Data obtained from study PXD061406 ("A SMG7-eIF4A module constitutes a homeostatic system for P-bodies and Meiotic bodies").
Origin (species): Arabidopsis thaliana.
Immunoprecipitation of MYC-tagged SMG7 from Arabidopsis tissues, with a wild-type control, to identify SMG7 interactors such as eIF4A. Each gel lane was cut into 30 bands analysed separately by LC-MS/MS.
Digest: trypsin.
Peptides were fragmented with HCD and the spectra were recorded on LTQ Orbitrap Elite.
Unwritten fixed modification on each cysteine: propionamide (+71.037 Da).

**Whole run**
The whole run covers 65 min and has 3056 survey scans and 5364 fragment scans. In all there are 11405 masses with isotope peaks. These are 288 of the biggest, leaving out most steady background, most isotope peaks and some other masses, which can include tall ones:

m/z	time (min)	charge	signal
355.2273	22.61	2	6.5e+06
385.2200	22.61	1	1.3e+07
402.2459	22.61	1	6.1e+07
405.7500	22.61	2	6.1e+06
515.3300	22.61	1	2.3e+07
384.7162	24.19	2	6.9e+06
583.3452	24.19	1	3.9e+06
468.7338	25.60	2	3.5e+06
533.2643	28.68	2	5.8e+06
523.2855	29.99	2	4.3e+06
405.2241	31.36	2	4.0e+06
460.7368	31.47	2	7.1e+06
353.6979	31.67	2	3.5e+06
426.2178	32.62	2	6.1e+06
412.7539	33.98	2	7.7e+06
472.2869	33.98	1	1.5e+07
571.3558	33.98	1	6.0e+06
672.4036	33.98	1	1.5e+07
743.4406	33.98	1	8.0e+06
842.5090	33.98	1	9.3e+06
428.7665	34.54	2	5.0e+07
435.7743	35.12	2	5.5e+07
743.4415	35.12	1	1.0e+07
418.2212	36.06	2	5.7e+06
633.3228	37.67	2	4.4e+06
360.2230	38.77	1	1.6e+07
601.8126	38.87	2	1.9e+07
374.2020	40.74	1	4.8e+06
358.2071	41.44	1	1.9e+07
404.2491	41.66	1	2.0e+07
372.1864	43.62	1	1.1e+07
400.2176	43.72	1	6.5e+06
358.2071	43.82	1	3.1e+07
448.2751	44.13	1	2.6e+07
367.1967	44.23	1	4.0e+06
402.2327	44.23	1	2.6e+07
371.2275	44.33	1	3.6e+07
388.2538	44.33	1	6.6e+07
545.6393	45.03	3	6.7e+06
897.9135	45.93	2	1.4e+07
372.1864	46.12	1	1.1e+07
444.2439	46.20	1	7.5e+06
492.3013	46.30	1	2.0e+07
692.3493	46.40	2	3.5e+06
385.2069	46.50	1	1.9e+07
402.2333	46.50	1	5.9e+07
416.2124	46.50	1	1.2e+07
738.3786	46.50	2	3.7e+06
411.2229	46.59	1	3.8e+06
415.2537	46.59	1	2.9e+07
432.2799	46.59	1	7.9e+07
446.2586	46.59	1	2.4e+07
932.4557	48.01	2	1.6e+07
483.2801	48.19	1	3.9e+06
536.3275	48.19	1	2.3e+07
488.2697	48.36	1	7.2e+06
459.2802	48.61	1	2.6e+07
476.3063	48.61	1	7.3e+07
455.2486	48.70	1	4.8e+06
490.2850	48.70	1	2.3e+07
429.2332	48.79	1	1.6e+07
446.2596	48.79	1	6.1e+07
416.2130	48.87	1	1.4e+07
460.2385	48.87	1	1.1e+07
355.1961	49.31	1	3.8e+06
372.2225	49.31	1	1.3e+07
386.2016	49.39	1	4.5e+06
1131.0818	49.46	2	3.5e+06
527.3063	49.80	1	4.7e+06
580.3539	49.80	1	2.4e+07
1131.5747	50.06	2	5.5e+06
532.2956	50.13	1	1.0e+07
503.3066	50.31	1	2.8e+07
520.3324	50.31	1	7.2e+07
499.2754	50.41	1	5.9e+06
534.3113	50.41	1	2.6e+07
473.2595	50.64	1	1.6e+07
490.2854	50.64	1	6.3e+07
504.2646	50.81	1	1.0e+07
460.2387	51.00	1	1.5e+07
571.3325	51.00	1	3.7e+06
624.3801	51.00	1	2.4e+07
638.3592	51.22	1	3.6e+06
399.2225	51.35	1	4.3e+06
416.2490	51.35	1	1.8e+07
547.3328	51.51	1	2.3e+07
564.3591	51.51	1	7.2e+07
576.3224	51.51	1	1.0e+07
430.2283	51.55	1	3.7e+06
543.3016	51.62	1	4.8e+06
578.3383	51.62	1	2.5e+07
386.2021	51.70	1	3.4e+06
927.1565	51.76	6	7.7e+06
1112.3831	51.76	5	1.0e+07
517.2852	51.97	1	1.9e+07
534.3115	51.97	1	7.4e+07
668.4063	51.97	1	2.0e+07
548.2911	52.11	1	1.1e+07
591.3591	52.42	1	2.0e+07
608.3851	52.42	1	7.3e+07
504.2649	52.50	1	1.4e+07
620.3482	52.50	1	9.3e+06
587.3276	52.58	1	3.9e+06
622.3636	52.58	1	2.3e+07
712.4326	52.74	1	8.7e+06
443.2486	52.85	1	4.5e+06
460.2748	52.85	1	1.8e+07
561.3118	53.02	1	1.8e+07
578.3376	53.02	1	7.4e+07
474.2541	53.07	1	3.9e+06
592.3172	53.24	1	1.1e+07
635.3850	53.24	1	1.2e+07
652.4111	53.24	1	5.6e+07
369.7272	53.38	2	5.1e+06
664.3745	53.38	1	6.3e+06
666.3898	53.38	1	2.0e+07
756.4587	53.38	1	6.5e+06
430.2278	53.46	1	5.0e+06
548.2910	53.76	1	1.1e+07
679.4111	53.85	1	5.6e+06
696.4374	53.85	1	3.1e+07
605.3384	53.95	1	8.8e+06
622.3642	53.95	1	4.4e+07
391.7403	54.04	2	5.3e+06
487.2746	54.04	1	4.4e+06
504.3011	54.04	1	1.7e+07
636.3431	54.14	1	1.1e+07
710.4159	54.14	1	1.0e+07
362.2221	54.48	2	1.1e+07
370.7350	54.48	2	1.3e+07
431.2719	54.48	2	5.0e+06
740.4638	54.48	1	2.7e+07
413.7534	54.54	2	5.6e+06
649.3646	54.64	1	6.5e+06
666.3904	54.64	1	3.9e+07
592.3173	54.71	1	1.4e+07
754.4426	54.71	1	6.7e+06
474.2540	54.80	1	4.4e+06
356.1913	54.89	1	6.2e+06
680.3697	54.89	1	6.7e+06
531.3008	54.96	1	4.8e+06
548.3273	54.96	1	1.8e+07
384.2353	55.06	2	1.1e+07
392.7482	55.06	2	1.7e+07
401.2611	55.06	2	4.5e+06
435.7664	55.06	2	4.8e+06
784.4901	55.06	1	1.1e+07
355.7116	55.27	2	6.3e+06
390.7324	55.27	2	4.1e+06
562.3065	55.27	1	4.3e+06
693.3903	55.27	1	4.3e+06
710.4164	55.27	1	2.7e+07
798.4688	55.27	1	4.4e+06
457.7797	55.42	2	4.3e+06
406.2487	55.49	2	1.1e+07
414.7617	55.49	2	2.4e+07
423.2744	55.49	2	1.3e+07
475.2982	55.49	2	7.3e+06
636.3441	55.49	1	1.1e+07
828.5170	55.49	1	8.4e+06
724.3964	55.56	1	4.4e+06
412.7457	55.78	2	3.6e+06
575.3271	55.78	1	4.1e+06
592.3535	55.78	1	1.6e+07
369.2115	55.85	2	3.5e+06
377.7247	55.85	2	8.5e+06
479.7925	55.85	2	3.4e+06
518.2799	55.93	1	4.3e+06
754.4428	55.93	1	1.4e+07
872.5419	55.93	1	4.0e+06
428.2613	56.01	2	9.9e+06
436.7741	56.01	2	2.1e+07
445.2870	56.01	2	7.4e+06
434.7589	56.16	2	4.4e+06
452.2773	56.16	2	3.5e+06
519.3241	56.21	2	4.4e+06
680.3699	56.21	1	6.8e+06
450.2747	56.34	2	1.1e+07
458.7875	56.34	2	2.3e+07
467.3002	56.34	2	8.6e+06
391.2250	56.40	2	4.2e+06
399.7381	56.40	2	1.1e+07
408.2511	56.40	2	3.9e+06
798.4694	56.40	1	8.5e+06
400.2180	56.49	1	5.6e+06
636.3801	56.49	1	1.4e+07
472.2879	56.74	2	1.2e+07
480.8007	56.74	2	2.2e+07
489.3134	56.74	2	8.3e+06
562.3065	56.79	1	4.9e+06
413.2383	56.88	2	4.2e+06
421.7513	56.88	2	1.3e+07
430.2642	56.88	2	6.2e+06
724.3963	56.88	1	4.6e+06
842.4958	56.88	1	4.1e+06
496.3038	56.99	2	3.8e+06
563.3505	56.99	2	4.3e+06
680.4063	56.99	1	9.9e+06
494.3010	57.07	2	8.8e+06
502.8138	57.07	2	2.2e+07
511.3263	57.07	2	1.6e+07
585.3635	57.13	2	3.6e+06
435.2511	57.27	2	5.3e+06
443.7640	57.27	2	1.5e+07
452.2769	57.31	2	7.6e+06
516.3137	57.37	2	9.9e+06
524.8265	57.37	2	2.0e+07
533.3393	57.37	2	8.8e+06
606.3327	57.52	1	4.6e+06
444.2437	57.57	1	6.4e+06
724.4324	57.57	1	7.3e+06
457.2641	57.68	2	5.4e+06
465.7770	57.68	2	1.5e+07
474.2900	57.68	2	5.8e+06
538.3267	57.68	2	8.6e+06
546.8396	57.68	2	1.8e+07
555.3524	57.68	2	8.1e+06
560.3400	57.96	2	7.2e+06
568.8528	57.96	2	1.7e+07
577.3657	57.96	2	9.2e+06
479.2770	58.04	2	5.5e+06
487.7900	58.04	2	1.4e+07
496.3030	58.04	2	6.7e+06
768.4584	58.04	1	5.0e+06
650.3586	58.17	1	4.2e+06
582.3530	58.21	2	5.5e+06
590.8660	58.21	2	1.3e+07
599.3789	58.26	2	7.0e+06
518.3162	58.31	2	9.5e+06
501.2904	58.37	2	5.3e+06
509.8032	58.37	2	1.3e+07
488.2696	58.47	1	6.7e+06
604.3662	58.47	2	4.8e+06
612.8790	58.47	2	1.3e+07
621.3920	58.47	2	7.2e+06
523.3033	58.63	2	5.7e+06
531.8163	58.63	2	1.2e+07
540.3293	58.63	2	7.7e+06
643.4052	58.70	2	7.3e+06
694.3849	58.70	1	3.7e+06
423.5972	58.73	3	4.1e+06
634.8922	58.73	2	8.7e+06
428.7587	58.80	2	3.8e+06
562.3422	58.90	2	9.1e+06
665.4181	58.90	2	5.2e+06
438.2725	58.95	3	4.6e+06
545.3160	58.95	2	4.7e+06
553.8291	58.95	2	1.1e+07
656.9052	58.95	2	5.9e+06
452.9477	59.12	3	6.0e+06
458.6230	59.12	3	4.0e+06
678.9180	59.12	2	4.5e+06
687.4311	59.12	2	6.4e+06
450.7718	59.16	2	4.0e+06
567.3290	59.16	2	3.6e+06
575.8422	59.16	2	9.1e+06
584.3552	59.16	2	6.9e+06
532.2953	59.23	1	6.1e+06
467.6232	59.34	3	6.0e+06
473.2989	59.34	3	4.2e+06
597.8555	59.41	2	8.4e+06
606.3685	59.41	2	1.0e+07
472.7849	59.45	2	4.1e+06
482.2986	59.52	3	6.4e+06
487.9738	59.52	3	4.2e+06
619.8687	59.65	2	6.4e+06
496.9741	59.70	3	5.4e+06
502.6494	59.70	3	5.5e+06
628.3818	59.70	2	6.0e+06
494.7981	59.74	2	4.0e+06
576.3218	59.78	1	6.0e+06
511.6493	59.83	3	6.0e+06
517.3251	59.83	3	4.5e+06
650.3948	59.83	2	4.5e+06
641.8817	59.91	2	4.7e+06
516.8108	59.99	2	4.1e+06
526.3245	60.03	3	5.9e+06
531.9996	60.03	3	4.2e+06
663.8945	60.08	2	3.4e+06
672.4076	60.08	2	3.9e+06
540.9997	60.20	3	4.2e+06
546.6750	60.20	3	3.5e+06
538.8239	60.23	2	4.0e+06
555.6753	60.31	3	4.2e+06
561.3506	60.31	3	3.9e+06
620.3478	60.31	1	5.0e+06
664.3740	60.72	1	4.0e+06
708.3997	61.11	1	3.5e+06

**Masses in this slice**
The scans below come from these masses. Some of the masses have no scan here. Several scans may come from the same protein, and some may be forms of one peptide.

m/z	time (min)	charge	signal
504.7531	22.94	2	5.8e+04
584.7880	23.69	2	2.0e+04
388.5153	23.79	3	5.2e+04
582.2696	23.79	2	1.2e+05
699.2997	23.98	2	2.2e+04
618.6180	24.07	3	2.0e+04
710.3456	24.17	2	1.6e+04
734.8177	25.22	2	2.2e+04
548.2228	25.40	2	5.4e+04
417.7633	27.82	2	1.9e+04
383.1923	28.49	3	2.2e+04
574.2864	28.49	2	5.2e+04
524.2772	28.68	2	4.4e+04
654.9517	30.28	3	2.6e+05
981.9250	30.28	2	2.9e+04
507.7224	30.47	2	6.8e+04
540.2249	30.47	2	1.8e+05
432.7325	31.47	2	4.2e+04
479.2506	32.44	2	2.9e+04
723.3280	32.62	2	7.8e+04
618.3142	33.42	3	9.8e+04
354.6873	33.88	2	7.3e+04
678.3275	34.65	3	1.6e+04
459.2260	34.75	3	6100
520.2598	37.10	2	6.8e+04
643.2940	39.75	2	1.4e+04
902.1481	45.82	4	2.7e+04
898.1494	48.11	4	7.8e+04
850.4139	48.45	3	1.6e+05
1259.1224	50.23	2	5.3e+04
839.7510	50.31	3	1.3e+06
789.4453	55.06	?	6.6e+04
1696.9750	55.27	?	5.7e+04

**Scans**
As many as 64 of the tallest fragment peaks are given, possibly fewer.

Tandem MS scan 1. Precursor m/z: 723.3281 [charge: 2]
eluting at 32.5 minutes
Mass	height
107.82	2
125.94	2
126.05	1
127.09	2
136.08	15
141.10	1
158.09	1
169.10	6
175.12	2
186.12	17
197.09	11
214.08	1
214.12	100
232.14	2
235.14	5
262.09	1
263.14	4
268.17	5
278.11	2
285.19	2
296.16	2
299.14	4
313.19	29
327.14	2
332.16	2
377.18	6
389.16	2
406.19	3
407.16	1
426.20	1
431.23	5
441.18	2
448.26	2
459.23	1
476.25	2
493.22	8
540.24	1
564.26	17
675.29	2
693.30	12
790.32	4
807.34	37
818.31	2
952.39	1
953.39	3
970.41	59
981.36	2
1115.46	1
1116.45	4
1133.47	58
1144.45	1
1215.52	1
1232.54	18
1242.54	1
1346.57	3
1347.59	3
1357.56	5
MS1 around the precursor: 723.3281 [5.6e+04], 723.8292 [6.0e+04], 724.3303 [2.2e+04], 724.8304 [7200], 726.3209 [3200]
Fragment assignments:
175.12	y1
232.14	y2
406.19	y3
493.22	y4
564.26	y5
693.30	y6
807.34	y7
970.41	y8
1133.47	y9
1232.54	y10
214.12	b2
313.19	b3
476.25	b4
158.09	y1-NH3
389.16	y3-NH3
675.29	y6-H2O
790.32	y7-NH3
952.39	y8-H2O
1115.46	y9-H2O
1116.45	y9-NH3
197.09	b2-NH3
296.16	b3-NH3
459.23	b4-NH3
186.12	a2
285.19	a3
448.26	a4
235.14	int VY-CO
262.09	int SC
263.14	int VY
278.11	int YN
299.14	int YY-CO
327.14	int YY
377.18	int NVY
407.16	int YNE
426.20	int VYY
441.18	int YYN
540.24	int NVYY
136.08	Y immonium
Proposed peptides:
1. VNVYYNEASCGR [firm, 99%]

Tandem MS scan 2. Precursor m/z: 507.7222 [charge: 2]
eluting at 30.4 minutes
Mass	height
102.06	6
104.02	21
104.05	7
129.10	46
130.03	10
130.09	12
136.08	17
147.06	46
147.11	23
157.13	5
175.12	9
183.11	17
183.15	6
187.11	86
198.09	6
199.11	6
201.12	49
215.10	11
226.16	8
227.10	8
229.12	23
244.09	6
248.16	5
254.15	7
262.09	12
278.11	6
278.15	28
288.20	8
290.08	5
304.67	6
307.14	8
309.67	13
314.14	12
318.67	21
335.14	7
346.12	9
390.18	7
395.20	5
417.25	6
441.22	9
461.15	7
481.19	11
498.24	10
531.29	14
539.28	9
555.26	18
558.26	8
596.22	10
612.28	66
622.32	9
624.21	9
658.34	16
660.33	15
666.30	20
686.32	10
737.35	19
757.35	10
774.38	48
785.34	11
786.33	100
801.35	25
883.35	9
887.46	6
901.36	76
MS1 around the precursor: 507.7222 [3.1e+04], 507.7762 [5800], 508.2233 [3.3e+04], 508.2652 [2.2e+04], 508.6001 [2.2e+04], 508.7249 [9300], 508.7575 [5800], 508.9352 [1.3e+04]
Fragment assignments:
147.11	y1
278.15	y2
441.22	y3
498.24	y4
555.26	y5
612.28	y6
786.33	y7
901.36	y8
229.12	b2
129.10	y1-H2O
130.09	y1-NH3
883.35	y8-H2O
201.12	a2
278.11	int GGY
335.14	int GGGY
346.12	int CGGG
104.05	M immonium
136.08	Y immonium
Proposed peptides:
1. LDCGGGYMK [firm, 99%]

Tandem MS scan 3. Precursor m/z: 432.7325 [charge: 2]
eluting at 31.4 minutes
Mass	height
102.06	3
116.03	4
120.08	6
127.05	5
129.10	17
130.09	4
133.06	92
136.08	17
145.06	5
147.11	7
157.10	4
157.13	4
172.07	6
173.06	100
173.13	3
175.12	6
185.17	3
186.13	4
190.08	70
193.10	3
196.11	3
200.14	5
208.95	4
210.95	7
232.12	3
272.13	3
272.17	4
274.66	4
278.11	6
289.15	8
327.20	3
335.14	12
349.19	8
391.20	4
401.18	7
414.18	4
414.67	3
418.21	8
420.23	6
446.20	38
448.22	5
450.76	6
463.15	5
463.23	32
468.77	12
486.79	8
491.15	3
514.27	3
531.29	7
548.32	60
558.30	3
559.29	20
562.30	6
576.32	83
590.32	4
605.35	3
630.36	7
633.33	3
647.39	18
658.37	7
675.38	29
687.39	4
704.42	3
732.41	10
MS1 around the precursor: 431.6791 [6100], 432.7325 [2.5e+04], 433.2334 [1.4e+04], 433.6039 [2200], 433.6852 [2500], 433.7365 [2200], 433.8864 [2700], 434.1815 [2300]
Fragment assignments:
133.06	y1
190.08	y2
289.15	y3
186.13	b2
349.19	b3
463.23	b4
232.12	b4^2+
576.32	b5
675.38	b6
732.41	b7
116.03	y1-NH3
172.07	y2-H2O
173.06	y2-NH3
272.13	y3-NH3
446.20	b4-NH3
558.30	b5-H2O
559.29	b5-NH3
548.32	a5
647.39	a6
129.10	int VG-CO
157.10	int VG
278.11	int YN
327.20	int NIV
335.14	int GYN
448.22	int GYNI
136.08	Y immonium
Proposed peptides:
1. KGYNIVGN [firm, 99%]

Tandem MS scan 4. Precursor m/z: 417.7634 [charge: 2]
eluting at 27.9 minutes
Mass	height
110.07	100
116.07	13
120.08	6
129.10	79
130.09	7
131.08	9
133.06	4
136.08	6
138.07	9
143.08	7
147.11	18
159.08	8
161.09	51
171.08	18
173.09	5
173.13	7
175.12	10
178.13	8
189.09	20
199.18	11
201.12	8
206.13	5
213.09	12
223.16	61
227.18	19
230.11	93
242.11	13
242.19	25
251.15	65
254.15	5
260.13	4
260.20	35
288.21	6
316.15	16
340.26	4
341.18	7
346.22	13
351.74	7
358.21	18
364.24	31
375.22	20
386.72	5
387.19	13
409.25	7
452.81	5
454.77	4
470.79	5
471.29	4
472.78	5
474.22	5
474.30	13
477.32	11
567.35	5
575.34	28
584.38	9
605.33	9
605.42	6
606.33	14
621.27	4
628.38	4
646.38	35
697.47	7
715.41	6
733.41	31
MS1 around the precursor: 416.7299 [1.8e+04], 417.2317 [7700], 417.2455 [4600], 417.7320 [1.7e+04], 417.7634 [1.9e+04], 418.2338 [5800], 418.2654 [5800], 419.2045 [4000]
Fragment assignments:
133.06	y1
230.11	y2
358.21	y3
471.29	y4
584.38	y5
697.47	y6
251.15	b2
364.24	b3
477.32	b4
605.42	b5
351.74	b6^2+
213.09	y2-NH3
341.18	y3-NH3
567.35	y5-NH3
346.22	b3-H2O
223.16	a2
409.25	prec-NH3^2+
199.18	int LI-CO
227.18	int LI
242.19	int LK
340.26	int LIL
110.07	H immonium
Proposed peptides:
1. HLILKPN [firm, 99%]

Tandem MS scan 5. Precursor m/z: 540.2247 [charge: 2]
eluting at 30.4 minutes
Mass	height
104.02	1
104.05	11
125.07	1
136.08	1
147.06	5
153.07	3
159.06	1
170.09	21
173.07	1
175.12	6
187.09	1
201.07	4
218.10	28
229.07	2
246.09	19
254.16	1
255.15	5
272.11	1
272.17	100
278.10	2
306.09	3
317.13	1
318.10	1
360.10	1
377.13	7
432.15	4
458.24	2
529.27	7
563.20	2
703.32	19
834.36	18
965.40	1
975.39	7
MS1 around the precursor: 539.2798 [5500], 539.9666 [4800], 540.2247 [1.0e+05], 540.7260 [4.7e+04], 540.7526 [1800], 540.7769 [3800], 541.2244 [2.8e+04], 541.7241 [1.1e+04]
Fragment assignments:
175.12	y1
272.17	y2
458.24	y4
529.27	y5
703.32	y6
834.36	y7
965.40	y8
246.09	b2
377.13	b3
254.16	y2-H2O
255.15	y2-NH3
229.07	b2-NH3
360.10	b3-NH3
218.10	a2
278.10	int MC-CO
306.09	int MC
317.13	int CAA
432.15	int CAAD
104.05	M immonium
Proposed peptides:
1. NMMCAADPR [firm, 99%]

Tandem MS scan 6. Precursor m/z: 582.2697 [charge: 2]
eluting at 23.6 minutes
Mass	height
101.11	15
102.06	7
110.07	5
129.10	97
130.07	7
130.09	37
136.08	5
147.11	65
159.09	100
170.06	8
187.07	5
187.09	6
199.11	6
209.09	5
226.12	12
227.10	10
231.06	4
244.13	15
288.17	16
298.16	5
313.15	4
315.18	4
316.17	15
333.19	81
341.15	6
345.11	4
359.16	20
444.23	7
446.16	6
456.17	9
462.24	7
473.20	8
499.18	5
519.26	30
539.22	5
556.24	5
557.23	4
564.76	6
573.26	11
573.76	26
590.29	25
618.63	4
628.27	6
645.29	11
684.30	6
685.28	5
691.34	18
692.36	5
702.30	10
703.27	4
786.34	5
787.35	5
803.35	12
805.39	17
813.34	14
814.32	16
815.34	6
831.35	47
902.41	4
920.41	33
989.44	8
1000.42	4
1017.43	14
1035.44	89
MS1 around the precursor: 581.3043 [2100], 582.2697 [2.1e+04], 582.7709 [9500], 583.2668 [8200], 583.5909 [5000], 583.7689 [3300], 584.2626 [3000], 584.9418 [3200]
Fragment assignments:
147.11	y1
333.19	y2
462.24	y3
519.26	y4
590.29	y5
691.34	y6
805.39	y7
920.41	y8
1035.44	y9
244.13	b2
359.16	b3
473.20	b4
702.30	b7
831.35	b8
1017.43	b9
129.10	y1-H2O
130.09	y1-NH3
315.18	y2-H2O
316.17	y2-NH3
444.23	y3-H2O
226.12	b2-H2O
227.10	b2-NH3
341.15	b3-H2O
456.17	b4-NH3
556.24	b5-H2O
557.23	b5-NH3
685.28	b7-NH3
813.34	b8-H2O
814.32	b8-NH3
101.11	a1
803.35	a8
573.26	prec-H2O^2+
573.76	prec-NH3^2+
187.07	int GE
231.06	int DD
345.11	int DDN
446.16	int DDNT
102.06	E immonium
159.09	W immonium
Proposed peptides:
1. KDDNTAGEWK [firm, 99%]

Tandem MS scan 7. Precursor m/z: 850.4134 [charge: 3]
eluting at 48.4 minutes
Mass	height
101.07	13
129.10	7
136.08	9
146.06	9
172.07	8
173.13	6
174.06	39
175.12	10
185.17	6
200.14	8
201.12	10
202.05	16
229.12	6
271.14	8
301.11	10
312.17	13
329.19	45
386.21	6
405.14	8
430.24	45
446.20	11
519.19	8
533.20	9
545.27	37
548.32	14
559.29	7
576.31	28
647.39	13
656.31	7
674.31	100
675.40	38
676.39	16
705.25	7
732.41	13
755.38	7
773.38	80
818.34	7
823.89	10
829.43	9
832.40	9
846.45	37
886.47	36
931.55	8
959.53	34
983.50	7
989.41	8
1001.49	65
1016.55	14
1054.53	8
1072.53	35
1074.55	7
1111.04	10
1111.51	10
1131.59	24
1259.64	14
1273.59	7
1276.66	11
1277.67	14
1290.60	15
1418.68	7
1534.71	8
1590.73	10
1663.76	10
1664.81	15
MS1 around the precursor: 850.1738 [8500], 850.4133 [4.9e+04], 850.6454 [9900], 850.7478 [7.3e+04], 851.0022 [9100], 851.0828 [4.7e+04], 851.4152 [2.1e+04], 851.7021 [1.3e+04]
Fragment assignments:
175.12	y1
329.19	y3
430.24	y4
545.27	y5
674.31	y6
773.38	y7
886.47	y8
1001.49	y9
1072.53	y10
1290.60	y11
576.31	b5
732.41	b7
846.45	b8
959.53	b9
1016.55	b10
1131.59	b11
1259.64	b12
1663.76	b15
832.40	b15^2+
1111.04	b20^2+
312.17	y3-NH3
656.31	y6-H2O
755.38	y7-H2O
446.20	b4-NH3
559.29	b5-NH3
829.43	b8-NH3
548.32	a5
172.07	int GN
201.12	int DL-CO
229.12	int DL
271.14	int VGN
301.11	int GDQ
405.14	int W(diox)AD
519.19	int GDQW(diox)
533.20	int DQW(diox)A
101.07	Q immonium
136.08	Y immonium
Proposed peptides:
1. KGYNIVGNIGDQW(diox)ADLVEDTPGR [good, 90%]

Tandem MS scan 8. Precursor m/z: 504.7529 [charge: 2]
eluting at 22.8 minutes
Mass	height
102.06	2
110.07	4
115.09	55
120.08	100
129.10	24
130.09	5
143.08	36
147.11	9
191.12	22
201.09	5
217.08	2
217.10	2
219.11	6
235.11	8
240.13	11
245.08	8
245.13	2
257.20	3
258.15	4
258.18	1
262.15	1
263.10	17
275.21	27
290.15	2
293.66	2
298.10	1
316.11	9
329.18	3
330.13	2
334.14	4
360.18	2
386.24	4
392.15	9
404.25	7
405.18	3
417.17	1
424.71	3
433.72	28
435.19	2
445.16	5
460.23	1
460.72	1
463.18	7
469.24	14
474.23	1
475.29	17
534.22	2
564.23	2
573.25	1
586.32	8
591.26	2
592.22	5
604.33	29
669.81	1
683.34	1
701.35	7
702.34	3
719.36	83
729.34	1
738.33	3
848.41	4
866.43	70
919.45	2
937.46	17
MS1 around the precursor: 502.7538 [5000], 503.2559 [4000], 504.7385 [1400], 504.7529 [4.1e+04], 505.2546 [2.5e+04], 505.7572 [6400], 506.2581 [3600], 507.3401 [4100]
Fragment assignments:
147.11	y1
275.21	y2
404.25	y3
475.29	y4
604.33	y5
719.36	y6
360.18	y6^2+
866.43	y7
433.72	y7^2+
937.46	y8
469.24	y8^2+
143.08	b2
290.15	b3
405.18	b4
534.22	b5
129.10	y1-H2O
130.09	y1-NH3
257.20	y2-H2O
258.18	y2-NH3
386.24	y3-H2O
586.32	y5-H2O
293.66	y5-H2O^2+
701.35	y6-H2O
702.34	y6-NH3
848.41	y7-H2O
424.71	y7-H2O^2+
919.45	y8-H2O
460.23	y8-H2O^2+
460.72	y8-NH3^2+
115.09	a2
262.15	a3
191.12	int AF-CO
201.09	int EA
217.08	int DE-CO
219.11	int AF
235.11	int FD-CO
240.13	int EK-H2O
245.08	int DE
258.15	int EK
263.10	int FD
298.10	int DEA-H2O
316.11	int DEA
329.18	int AEK
330.13	int EAE
334.14	int AFD
392.15	int FDE
445.16	int DEAE
463.18	int AFDE
102.06	E immonium
120.08	F immonium
Proposed peptides:
1. AAFDEAEKK [firm, 99%]

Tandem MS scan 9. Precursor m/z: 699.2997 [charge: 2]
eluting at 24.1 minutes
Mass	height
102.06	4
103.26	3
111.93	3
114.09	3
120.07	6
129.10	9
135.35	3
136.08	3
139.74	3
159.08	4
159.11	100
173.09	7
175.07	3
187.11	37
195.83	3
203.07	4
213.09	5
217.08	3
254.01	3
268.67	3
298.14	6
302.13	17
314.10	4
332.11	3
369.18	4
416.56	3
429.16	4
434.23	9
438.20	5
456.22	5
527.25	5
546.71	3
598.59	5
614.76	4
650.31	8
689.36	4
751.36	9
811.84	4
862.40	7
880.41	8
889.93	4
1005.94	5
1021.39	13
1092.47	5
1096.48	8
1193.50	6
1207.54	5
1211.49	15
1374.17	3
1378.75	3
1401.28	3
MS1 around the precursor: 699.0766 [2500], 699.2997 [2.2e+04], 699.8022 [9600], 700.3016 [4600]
Fragment assignments:
120.07	y1
434.23	y4
650.31	y6
751.36	y7
880.41	y8
1096.48	y10
1211.49	y11
187.11	b2
302.13	b3
1092.47	b10
102.06	y1-H2O
173.09	y2-H2O
862.40	y8-H2O
1193.50	y11-H2O
159.11	a2
175.07	int DS-CO
203.07	int DS
217.08	int SE
Proposed peptides:
1. SVDSEETSEKDAT [firm, 99%]

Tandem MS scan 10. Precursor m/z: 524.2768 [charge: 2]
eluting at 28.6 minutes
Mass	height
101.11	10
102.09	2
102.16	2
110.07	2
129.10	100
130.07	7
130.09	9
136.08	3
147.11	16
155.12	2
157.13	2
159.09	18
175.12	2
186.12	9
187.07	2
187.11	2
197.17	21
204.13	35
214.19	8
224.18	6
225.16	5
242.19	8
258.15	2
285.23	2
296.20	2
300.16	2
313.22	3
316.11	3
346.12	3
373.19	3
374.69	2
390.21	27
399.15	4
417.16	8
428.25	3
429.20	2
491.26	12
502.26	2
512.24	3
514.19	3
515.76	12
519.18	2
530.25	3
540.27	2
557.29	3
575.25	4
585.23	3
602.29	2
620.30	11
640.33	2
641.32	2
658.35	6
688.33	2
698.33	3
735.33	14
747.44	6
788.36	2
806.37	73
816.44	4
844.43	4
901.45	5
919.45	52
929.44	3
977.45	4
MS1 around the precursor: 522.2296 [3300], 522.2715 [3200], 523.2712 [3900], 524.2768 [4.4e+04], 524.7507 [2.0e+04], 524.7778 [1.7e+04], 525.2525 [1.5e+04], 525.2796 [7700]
Fragment assignments:
147.11	y1
204.13	y2
390.21	y3
491.26	y4
620.30	y5
735.33	y6
806.37	y7
919.45	y8
242.19	b2
313.22	b3
428.25	b4
557.29	b5
658.35	b6
844.43	b7
901.45	b8
129.10	y1-H2O
130.09	y1-NH3
186.12	y2-H2O
187.11	y2-NH3
373.19	y3-NH3
602.29	y5-H2O
788.36	y7-H2O
224.18	b2-H2O
225.16	b2-NH3
296.20	b3-NH3
540.27	b5-NH3
640.33	b6-H2O
641.32	b6-NH3
101.11	a1
214.19	a2
285.23	a3
515.76	prec-NH3^2+
187.07	int AD
300.16	int LAD
316.11	int ADE
346.12	int DET
417.16	int ADET
429.20	int LADE
159.09	W immonium
Proposed peptides:
1. KLADETWGK [firm, 99%]

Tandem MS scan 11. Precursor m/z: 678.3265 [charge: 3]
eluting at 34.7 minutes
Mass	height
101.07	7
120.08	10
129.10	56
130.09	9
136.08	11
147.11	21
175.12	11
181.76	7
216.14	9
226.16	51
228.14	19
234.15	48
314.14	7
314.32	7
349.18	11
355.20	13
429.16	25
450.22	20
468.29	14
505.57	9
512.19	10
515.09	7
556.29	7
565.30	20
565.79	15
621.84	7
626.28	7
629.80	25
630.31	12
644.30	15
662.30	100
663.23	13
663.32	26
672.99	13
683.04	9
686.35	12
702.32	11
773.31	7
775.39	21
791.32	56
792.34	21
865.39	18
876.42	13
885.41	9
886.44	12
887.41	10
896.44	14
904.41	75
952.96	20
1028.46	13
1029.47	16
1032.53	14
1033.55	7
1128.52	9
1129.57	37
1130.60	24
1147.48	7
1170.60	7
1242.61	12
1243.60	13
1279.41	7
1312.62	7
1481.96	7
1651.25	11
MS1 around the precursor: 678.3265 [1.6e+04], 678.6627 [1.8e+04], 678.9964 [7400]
Fragment assignments:
147.11	y1
234.15	y2
349.18	y3
450.22	y4
662.30	y6
775.39	y7
1032.53	y9
565.30	y10^2+
621.84	y11^2+
952.96	y17^2+
226.16	b2
791.32	b7
904.41	b8
1129.57	b10
629.80	b11^2+
686.35	b12^2+
129.10	y1-H2O
130.09	y1-NH3
216.14	y2-H2O
644.30	y6-H2O
886.44	y8-H2O
887.41	y8-NH3
556.29	y10-H2O^2+
773.31	b7-H2O
876.42	a8
314.14	int PDT
355.20	int PKE
468.29	int IPKE
663.23	int PDGYDD
136.08	Y immonium
Proposed peptides:
1. KPDGYDDIPKEIPDTDSK [firm, 99%]

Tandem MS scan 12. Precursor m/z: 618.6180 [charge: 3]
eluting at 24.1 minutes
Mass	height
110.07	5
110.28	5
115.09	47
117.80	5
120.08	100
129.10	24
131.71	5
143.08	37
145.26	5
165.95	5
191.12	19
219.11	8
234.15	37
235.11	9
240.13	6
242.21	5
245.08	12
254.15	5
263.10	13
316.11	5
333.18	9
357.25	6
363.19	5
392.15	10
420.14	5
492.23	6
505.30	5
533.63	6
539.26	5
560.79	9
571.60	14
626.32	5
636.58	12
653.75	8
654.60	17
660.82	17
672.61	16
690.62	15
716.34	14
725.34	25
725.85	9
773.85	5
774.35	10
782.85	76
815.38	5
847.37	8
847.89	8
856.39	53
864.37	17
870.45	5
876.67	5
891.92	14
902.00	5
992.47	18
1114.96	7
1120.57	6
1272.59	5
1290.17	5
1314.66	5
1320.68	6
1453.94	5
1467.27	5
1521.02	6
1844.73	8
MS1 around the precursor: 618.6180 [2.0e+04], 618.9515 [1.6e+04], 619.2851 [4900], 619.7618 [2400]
Compared with scan 8, this peptide measures about 845.34 Da heavier. Recurring here: that scan's b2. Moved by the same mass, divided by the ion's charge: that scan's y1 to 992.47 (y8 here), y2 to 1120.57 (y9 here), y6^2+ to 782.85 (y13^2+ here), y7^2+ to 856.39 (y14^2+ here), y8^2+ to 891.92 (y15^2+ here).
Fragment assignments:
234.15	y2
363.19	y3
492.23	y4
864.37	y7
992.47	y8
1120.57	y9
560.79	y9^2+
660.82	y11^2+
725.34	y12^2+
782.85	y13^2+
856.39	y14^2+
891.92	y15^2+
143.08	b2
129.10	y1-H2O
716.34	y12-H2O^2+
773.85	y13-H2O^2+
774.35	y13-NH3^2+
847.37	y14-H2O^2+
847.89	y14-NH3^2+
115.09	a2
191.12	int AF-CO
219.11	int AF
235.11	int FD-CO
245.08	int DE
263.10	int FD
316.11	int DEA
392.15	int FDE
120.08	F immonium
Proposed peptides:
1. AAFDEAEKKNEEEESK [firm, 99%]

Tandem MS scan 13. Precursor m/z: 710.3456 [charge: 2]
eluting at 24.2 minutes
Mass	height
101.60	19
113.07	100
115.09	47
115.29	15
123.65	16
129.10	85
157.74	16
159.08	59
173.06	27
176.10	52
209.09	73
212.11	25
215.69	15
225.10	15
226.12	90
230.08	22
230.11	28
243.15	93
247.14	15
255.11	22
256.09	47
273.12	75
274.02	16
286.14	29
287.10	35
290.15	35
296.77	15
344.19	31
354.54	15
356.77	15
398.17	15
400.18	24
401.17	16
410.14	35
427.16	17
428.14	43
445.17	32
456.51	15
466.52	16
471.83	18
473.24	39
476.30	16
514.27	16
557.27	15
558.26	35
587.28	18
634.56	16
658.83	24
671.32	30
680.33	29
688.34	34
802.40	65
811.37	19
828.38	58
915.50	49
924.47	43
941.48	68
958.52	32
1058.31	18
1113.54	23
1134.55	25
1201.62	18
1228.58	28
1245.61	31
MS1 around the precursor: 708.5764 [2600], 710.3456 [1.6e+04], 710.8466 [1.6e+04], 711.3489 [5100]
Fragment assignments: none
Proposed peptides: not identified

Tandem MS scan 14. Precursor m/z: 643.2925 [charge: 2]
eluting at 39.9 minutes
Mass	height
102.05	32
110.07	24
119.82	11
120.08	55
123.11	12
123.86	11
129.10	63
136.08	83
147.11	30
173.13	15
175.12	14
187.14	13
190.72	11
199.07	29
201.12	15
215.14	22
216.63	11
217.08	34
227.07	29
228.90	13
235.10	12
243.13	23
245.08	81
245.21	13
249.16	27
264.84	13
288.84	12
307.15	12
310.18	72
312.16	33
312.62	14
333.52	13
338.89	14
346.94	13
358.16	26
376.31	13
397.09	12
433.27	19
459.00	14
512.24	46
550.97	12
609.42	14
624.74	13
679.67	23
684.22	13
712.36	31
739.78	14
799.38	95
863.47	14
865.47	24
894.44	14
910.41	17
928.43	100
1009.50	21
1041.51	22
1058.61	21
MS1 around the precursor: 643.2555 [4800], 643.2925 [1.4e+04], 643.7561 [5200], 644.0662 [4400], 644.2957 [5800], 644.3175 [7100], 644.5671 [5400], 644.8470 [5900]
Fragment assignments:
147.11	y1
310.18	y2
512.24	y4
712.36	y6
799.38	y7
928.43	y8
1041.51	y9
245.08	b2
358.16	b3
129.10	y1-H2O
910.41	y8-H2O
227.07	b2-H2O
102.05	a1
217.08	a2
173.13	int SL-CO
201.12	int SL
215.14	int IE-CO
243.13	int IE
136.08	Y immonium
Proposed peptides:
1. EDIESSLSDYK [firm, 99%]

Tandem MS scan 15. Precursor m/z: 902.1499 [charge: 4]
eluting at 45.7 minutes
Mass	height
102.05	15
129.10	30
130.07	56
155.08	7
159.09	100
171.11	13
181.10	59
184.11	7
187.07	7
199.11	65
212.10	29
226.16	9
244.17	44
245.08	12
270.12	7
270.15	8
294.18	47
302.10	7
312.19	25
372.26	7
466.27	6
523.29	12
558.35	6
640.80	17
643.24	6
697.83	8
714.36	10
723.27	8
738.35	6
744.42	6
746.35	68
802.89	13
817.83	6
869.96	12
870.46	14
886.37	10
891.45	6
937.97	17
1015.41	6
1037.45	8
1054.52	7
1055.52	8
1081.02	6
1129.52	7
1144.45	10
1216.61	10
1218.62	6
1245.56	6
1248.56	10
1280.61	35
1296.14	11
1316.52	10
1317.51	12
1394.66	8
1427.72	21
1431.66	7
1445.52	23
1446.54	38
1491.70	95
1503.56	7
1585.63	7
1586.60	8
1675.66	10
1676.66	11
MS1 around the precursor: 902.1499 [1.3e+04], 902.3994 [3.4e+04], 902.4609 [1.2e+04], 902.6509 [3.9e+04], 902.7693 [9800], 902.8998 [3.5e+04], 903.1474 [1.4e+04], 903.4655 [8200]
Fragment assignments:
244.17	y2
372.26	y3
558.35	y4
744.42	y6
891.45	y7
1054.52	y8
1280.61	y10
640.80	y10^2+
1394.66	y11
697.83	y11^2+
1491.70	y12
746.35	y12^2+
802.89	y13^2+
1081.02	y18^2+
226.16	b2
886.37	b7
1015.41	b8
1144.45	b9
1316.52	b11
1445.52	b12
723.27	b12^2+
129.10	y1-H2O
1216.61	y10-CH4SO
714.36	y12-CH4SO^2+
171.11	int PT-CO
181.10	int PT-H2O
184.11	int PN-CO
187.07	int GE
199.11	int PT
212.10	int PN
245.08	int ED
270.15	int TAP
294.18	int PTI-H2O
302.10	int EDG
312.19	int PTI
523.29	int PTIPN
643.24	int PEDWD
102.05	E immonium
159.09	W immonium
1055.52	y8 isotope
Proposed peptides:
1. KPEDWDDEEDGEWTAPTIPNPEYM(ox)GEWKPK [firm, 99%]

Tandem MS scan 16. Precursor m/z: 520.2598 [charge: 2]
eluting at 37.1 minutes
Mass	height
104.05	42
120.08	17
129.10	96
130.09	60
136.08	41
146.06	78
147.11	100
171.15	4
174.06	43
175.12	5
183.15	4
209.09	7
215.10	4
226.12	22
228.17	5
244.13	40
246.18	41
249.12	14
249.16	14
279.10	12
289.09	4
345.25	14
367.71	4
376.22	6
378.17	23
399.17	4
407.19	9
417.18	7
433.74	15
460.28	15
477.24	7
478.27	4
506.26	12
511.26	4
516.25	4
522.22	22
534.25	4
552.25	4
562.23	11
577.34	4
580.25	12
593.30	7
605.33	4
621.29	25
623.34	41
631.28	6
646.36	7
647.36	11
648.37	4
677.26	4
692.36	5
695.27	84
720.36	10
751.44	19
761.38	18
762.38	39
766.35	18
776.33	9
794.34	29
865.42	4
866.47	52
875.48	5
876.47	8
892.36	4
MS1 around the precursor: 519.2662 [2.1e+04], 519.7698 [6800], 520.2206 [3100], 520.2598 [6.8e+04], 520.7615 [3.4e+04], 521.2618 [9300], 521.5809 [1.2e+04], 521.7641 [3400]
Fragment assignments:
147.11	y1
246.18	y2
345.25	y3
460.28	y4
623.34	y5
751.44	y6
376.22	y6^2+
866.47	y7
433.74	y7^2+
174.06	b1
289.09	b2
417.18	b3
580.25	b4
695.27	b5
794.34	b6
129.10	y1-H2O
130.09	y1-NH3
228.17	y2-H2O
605.33	y5-H2O
367.71	y6-NH3^2+
399.17	b3-H2O
562.23	b4-H2O
677.26	b5-H2O
776.33	b6-H2O
146.06	a1
552.25	a4
766.35	a6
511.26	prec-H2O^2+
215.10	int DV
244.13	int DK
279.10	int YD
378.17	int YDV
407.19	int DKY
506.26	int KYDV
522.22	int DKYD
104.05	M immonium
136.08	Y immonium
Proposed peptides:
1. (ac)-MDKYDVVK [firm, 99%]

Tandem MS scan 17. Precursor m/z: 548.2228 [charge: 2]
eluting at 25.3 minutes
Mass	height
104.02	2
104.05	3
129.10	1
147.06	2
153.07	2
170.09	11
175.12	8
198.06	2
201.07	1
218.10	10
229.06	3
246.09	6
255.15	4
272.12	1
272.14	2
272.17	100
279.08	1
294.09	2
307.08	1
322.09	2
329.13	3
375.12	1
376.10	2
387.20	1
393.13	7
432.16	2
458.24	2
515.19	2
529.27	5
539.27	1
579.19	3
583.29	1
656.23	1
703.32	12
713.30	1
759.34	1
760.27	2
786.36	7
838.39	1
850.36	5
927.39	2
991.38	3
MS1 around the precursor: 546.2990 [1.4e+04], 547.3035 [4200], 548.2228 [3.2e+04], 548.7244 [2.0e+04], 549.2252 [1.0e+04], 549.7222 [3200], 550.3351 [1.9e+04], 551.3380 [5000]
Compared with scan 5, this peptide measures about 16.00 Da heavier. The peaks in common include that scan's b2, y1, y2, y4, y5 and y6. Moved by the same mass: that scan's b3 to 393.13, y7 to 850.36.
Fragment assignments:
175.12	y1
272.17	y2
387.20	y3
458.24	y4
529.27	y5
703.32	y6
850.36	y7
246.09	b2
393.13	b3
255.15	y2-NH3
786.36	y7-CH4SO
229.06	b2-NH3
329.13	b3-CH4SO
375.12	b3-H2O
376.10	b3-NH3
760.27	b7-CH4SO
218.10	a2
279.08	int MM(ox)
294.09	int M(ox)C-CO
322.09	int M(ox)C
432.16	int CAAD
104.05	M immonium
Proposed peptides:
1. NMM(ox)CAADPR [firm, 99%]

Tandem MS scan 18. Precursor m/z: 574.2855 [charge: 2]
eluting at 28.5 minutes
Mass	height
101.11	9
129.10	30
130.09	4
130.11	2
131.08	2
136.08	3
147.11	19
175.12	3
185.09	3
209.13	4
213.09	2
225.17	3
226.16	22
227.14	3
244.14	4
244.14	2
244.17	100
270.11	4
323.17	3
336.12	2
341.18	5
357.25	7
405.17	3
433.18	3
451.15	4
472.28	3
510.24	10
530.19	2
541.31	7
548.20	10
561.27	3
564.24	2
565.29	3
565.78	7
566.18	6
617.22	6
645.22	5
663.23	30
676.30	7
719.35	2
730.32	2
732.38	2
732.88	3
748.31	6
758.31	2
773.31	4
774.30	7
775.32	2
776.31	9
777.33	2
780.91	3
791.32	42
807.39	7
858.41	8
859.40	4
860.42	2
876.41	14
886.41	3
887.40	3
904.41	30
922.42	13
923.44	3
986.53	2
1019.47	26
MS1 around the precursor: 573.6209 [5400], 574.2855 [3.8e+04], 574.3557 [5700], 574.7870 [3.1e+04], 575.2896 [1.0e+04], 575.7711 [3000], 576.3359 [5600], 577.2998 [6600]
Compared with scan 11, the neutral mass is about 885.40 Da lighter. Shared peaks include that scan's b2, b7, b8 and y1.
Fragment assignments:
147.11	y1
244.17	y2
357.25	y3
472.28	y4
807.39	y7
922.42	y8
1019.47	y9
510.24	y9^2+
226.16	b2
341.18	b3
561.27	b5
676.30	b6
791.32	b7
904.41	b8
129.10	y1-H2O
130.09	y1-NH3
227.14	y2-NH3
209.13	b2-NH3
323.17	b3-H2O
773.31	b7-H2O
774.30	b7-NH3
101.11	a1
876.41	a8
565.78	prec-NH3^2+
185.09	int PD-CO
213.09	int PD
270.11	int PDG
451.15	int DGYD
548.20	int PDGYD
663.23	int PDGYDD
136.08	Y immonium
130.11	y1-H2O isotope
Proposed peptides:
1. KPDGYDDIPK [firm, 99%]

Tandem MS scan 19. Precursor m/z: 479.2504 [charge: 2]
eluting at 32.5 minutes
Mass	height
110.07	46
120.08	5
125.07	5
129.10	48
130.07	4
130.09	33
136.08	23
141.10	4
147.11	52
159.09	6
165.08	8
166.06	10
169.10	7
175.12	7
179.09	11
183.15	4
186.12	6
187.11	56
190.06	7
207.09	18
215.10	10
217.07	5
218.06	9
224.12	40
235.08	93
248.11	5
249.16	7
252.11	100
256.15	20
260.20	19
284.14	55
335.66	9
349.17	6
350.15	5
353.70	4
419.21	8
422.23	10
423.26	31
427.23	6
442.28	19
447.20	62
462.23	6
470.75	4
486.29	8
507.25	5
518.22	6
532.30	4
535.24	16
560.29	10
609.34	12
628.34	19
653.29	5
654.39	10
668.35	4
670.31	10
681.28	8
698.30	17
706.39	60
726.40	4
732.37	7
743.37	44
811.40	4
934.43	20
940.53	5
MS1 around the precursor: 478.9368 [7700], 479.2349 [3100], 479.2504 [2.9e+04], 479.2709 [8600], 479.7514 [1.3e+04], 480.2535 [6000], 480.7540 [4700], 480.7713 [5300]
Fragment assignments:
147.11	y1
260.20	y2
423.26	y3
609.34	y4
706.39	y5
353.70	y5^2+
422.23	y6^2+
252.11	b2
349.17	b3
535.24	b4
698.30	b5
811.40	b6
129.10	y1-H2O
130.09	y1-NH3
235.08	b2-NH3
518.22	b4-NH3
681.28	b5-NH3
224.12	a2
507.25	a4
670.31	a5
256.15	int PW-CO
284.14	int PW
350.15	int WY
447.20	int PWY
560.29	int PWYL
110.07	H immonium
136.08	Y immonium
159.09	W immonium
Proposed peptides:
1. NHPWYLK [firm, 99%]

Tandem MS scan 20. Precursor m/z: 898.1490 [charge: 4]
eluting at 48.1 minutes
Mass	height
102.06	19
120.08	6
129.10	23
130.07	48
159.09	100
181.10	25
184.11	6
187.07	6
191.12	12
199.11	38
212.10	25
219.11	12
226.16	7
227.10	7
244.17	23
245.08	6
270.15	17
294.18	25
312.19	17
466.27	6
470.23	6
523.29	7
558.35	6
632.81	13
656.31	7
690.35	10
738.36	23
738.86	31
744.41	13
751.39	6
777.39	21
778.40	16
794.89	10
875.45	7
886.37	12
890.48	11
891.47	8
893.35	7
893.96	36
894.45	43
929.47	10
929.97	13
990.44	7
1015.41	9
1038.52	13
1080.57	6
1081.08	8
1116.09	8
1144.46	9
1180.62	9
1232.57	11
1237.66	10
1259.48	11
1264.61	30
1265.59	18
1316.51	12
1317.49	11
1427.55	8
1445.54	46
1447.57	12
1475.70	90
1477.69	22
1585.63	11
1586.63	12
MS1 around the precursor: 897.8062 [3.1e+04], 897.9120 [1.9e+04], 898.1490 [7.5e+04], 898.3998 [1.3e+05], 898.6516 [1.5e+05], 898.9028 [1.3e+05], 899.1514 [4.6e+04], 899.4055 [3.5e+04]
Compared with scan 15, the neutral mass is about 16.00 Da lighter. The peaks in common include scan 15's b7, b8, b9, b11, b12, y2, y4 and y6. Moved by the same mass, divided by the ion's charge: scan 15's y7 to 875.45, y8 to 1038.52, y10 to 1264.61, y10^2+ to 632.81, y12 to 1475.70.
Fragment assignments:
244.17	y2
558.35	y4
744.41	y6
875.45	y7
1038.52	y8
1264.61	y10
632.81	y10^2+
1475.70	y12
738.36	y12^2+
794.89	y13^2+
893.96	y15^2+
929.47	y16^2+
226.16	b2
470.23	b4
656.31	b5
886.37	b7
1015.41	b8
1144.46	b9
1259.48	b10
1316.51	b11
1445.54	b12
129.10	y1-H2O
227.10	b4-NH3^2+
1427.55	b12-H2O
893.35	b15-H2O^2+
181.10	int PT-H2O
184.11	int PN-CO
187.07	int GE
199.11	int PT
212.10	int PN
245.08	int ED
270.15	int TAP
294.18	int PTI-H2O
312.19	int PTI
523.29	int PTIPN
102.06	E immonium
159.09	W immonium
738.86	y12^2+ isotope
894.45	y15^2+ isotope
929.97	y16^2+ isotope
Proposed peptides:
1. KPEDWDDEEDGEWTAPTIPNPEYMGEWKPK [firm, 99%]

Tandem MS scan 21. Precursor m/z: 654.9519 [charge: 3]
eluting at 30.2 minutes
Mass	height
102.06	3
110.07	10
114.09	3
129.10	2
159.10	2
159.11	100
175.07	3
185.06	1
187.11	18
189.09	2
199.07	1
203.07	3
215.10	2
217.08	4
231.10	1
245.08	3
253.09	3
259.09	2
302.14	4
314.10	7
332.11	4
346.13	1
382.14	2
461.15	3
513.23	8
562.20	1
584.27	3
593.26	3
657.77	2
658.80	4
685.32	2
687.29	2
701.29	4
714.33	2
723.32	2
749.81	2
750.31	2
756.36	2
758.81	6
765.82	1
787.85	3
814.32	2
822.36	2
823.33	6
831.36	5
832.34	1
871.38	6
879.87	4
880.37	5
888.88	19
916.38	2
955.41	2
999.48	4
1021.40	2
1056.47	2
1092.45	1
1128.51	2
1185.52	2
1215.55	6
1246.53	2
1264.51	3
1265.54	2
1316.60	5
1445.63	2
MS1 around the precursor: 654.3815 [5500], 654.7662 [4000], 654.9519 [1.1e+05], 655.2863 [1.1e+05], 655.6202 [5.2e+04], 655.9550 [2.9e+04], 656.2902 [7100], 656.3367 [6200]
Against scan 9, the neutral mass is about 565.25 Da heavier. Shared peaks include that scan's b2 and b3. Shifted by that mass: that scan's y1 to 685.32 (y6 here), y4 to 999.48 (y9 here), y6 to 1215.55 (y11 here), y7 to 1316.60 (y12 here), y8 to 1445.63 (y13 here).
Fragment assignments:
513.23	y4
584.27	y5
685.32	y6
756.36	y7
871.38	y8
999.48	y9
1128.51	y10
1215.55	y11
1316.60	y12
658.80	y12^2+
1445.63	y13
723.32	y13^2+
787.85	y14^2+
831.36	y15^2+
888.88	y16^2+
187.11	b2
302.14	b3
916.38	b17^2+
114.09	y1-H2O
714.33	y13-H2O^2+
822.36	y15-H2O^2+
879.87	y16-H2O^2+
880.37	y16-NH3^2+
159.11	a2
175.07	int DS-CO
185.06	int DS-H2O
189.09	int TS
199.07	int SE-H2O
203.07	int DS
215.10	int VD
217.08	int SE
231.10	int ET
245.08	int DE
253.09	int HD
259.09	int EE
314.10	int DSE-H2O
332.11	int DSE
346.13	int SEE
382.14	int HDE
461.15	int DSEE
102.06	E immonium
110.07	H immonium
Proposed peptides:
1. SVDSEETSEKDATAHDEL [firm, 99%]

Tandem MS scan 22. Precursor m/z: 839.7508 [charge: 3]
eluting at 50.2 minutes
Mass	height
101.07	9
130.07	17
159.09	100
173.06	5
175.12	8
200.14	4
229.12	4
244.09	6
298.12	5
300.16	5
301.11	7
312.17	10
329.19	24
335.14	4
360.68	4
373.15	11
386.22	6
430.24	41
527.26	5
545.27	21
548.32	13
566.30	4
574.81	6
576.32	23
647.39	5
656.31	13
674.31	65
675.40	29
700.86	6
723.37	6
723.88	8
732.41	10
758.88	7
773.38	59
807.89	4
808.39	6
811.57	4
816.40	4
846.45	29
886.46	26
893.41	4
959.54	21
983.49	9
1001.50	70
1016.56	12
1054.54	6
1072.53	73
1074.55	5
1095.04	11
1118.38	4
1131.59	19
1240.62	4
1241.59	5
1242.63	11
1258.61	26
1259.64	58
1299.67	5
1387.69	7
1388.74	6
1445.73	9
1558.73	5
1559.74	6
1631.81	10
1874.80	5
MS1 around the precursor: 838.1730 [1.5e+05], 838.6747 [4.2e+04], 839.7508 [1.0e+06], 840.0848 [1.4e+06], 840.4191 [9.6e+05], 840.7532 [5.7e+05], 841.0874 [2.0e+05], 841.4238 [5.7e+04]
Relative to scan 7, the neutral mass is about 31.99 Da lighter. The peaks in common include that scan's y3, y4, y5, y6, y7, y8, y9 and y10. Moved by the same mass, divided by the ion's charge: scan 7's b15 to 1631.81, b15^2+ to 816.40, b20^2+ to 1095.04, y11 to 1258.61.
Fragment assignments:
175.12	y1
329.19	y3
430.24	y4
545.27	y5
674.31	y6
773.38	y7
886.46	y8
1001.50	y9
1072.53	y10
1258.61	y11
1558.73	y14
576.32	b5
732.41	b7
846.45	b8
959.54	b9
1016.56	b10
1131.59	b11
566.30	b11^2+
1259.64	b12
1445.73	b13
723.37	b13^2+
758.88	b14^2+
1631.81	b15
816.40	b15^2+
1095.04	b20^2+
312.17	y3-NH3
527.26	y5-H2O
656.31	y6-H2O
983.49	y9-H2O
1240.62	y11-H2O
1241.59	y11-NH3
1242.63	b12-NH3
807.89	b15-NH3^2+
548.32	a5
173.06	int GD
229.12	int DL
244.09	int DQ
300.16	int ADL
301.11	int GDQ
335.14	int GYN
373.15	int WAD
101.07	Q immonium
159.09	W immonium
723.88	b13^2+ isotope
808.39	b15-NH3^2+ isotope
Proposed peptides:
1. KGYNIVGNIGDQWADLVEDTPGR [firm, 99%]

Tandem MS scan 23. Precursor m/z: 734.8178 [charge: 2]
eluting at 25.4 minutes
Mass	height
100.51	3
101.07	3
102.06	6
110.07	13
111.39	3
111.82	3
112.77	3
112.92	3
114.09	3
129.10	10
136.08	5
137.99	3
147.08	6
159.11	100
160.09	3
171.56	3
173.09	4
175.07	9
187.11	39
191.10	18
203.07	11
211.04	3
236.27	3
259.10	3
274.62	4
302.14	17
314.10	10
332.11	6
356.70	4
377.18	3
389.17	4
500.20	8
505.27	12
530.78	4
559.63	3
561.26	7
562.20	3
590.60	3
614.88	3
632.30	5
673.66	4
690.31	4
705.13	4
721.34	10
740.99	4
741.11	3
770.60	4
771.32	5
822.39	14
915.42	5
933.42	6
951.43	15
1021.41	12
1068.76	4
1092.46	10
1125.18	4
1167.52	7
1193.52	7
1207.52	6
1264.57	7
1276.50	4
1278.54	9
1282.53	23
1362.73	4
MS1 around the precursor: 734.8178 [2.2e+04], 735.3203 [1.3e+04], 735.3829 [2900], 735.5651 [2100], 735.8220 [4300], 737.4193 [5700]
Against scan 9, this peptide measures about 71.04 Da heavier. Shared peaks include that scan's b2, b3 and b10. Shifted by that mass: that scan's y1 to 191.10 (y2 here), y4 to 505.27 (y5 here), y6 to 721.34 (y7 here), y7 to 822.39 (y8 here), y8 to 951.43 (y9 here).
Fragment assignments:
191.10	y2
505.27	y5
721.34	y7
822.39	y8
951.43	y9
1167.52	y11
1282.53	y12
187.11	b2
302.14	b3
389.17	b4
1092.46	b10
1207.52	b11
1278.54	b12
690.31	b13^2+
173.09	y2-H2O
933.42	y9-H2O
500.20	b5-H2O
159.11	a2
175.07	int DS-CO
203.07	int DS
259.10	int EE
314.10	int DSE-H2O
332.11	int DSE
102.06	E immonium
Proposed peptides:
1. SVDSEETSEKDATA [firm, 99%]

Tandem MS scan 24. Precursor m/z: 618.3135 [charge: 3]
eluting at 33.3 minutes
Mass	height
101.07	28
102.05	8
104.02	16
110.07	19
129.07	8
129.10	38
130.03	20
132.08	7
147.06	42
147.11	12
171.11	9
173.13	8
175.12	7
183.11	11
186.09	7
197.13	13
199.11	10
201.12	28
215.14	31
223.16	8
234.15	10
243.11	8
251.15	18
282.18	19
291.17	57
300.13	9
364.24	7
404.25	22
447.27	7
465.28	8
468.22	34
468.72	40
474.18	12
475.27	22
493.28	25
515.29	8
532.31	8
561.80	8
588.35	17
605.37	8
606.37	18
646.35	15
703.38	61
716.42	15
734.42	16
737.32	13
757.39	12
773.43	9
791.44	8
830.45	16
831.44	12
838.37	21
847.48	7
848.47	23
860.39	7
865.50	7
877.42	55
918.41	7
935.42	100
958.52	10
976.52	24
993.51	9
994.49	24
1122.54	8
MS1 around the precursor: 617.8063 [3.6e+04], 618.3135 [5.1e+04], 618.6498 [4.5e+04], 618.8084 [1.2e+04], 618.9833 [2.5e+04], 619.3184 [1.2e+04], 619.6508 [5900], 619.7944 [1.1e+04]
Fragment assignments:
147.11	y1
234.15	y2
291.17	y3
404.25	y4
532.31	y5
646.35	y6
703.38	y7
877.42	y8
493.28	b4
606.37	b5
734.42	b6
791.44	b7
848.47	b8
976.52	b9
129.10	y1-H2O
860.39	y8-NH3
475.27	b4-H2O
588.35	b5-H2O
716.42	b6-H2O
773.43	b7-H2O
830.45	b8-H2O
831.44	b8-NH3
958.52	b9-H2O
102.05	a1
215.14	a2
465.28	a4
171.11	int IG
186.09	int QG
223.16	int LH-CO
243.11	int NQ
251.15	int LH
300.13	int GNQ
364.24	int ILH
474.18	int QCGN
101.07	Q immonium
110.07	H immonium
Proposed peptides:
1. EILHIQGGQCGNQIGSK [firm, 99%]

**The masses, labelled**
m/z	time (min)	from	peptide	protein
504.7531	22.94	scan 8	AAFDEAEKK	CRT2 (or a close relative)
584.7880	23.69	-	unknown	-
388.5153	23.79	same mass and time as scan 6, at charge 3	KDDNTAGEWK	CRT2 (or a close relative)
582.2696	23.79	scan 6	KDDNTAGEWK	CRT2 (or a close relative)
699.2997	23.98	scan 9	SVDSEETSEKDAT	CRT2
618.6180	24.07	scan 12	AAFDEAEKKNEEEESK	CRT2
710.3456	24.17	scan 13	unknown	-
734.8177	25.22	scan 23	SVDSEETSEKDATA	CRT2
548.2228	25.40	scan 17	NMM(ox)CAADPR	TUBB7 (or a close relative)
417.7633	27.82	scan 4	HLILKPN	VSP1 (or a close relative)
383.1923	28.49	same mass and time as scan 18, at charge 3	KPDGYDDIPK	CRT2
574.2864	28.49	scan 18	KPDGYDDIPK	CRT2
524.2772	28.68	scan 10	KLADETWGK	CRT2
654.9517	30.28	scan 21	SVDSEETSEKDATAHDEL	CRT2
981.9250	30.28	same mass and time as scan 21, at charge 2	SVDSEETSEKDATAHDEL	CRT2
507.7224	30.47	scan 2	LDCGGGYMK	CRT2 (or a close relative)
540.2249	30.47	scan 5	NMMCAADPR	TUBB7 (or a close relative)
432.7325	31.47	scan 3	KGYNIVGN	VSP1 (or a close relative)
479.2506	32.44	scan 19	NHPWYLK	SRK2G
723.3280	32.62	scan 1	VNVYYNEASCGR	TUBB7 (or a close relative)
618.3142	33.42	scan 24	EILHIQGGQCGNQIGSK	TUBB7 (or a close relative)
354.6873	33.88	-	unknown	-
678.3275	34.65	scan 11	KPDGYDDIPKEIPDTDSK	CRT2
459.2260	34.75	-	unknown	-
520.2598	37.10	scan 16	(ac)-MDKYDVVK	SRK2G
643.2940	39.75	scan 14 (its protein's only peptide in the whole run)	EDIESSLSDYK	Tetratricopeptide SHNi-TPR domain-containing protein (A0A654FW96) (rests on one peptide)
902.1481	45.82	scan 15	KPEDWDDEEDGEWTAPTIPNPEYM(ox)GEWKPK	CRT2
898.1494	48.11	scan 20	KPEDWDDEEDGEWTAPTIPNPEYMGEWKPK	CRT2
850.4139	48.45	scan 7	KGYNIVGNIGDQW(diox)ADLVEDTPGR	VSP1 (or a close relative)
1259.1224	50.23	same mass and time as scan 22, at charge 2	KGYNIVGNIGDQWADLVEDTPGR	VSP1 (or a close relative)
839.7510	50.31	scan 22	KGYNIVGNIGDQWADLVEDTPGR	VSP1 (or a close relative)
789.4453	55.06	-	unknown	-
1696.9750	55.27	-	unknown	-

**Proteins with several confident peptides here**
- Scans 1, 5, 17 and 24: 3 peptides of Tubulin beta-7 chain (TUBB7, P29515). These scans cover residues 3-19, 47-58 and 298-306 of its 449 residues. Each could also come from a close relative.
- Scans 2, 6, 8, 9, 10, 11, 12, 15, 18, 20, 21 and 23: 11 peptides of Calreticulin-2 (CRT2, Q38858). These scans cover residues 45-54, 106-114, 235-282, 345-353, 360-375 and 407-424 of its 424 residues. 3 of the peptides could also come from a close relative.
- Scans 3, 4, 7 and 22: 3 peptides of Vegetative storage protein 1 (VSP1, O49195). These scans cover residues 209-215 and 235-257 of its 270 residues. Each could also come from a close relative.
- Scans 16 and 19: 2 peptides of Serine/threonine-protein kinase SRK2G (SRK2G, P43292). These scans cover residues 1-8 and 256-262 of its 353 residues.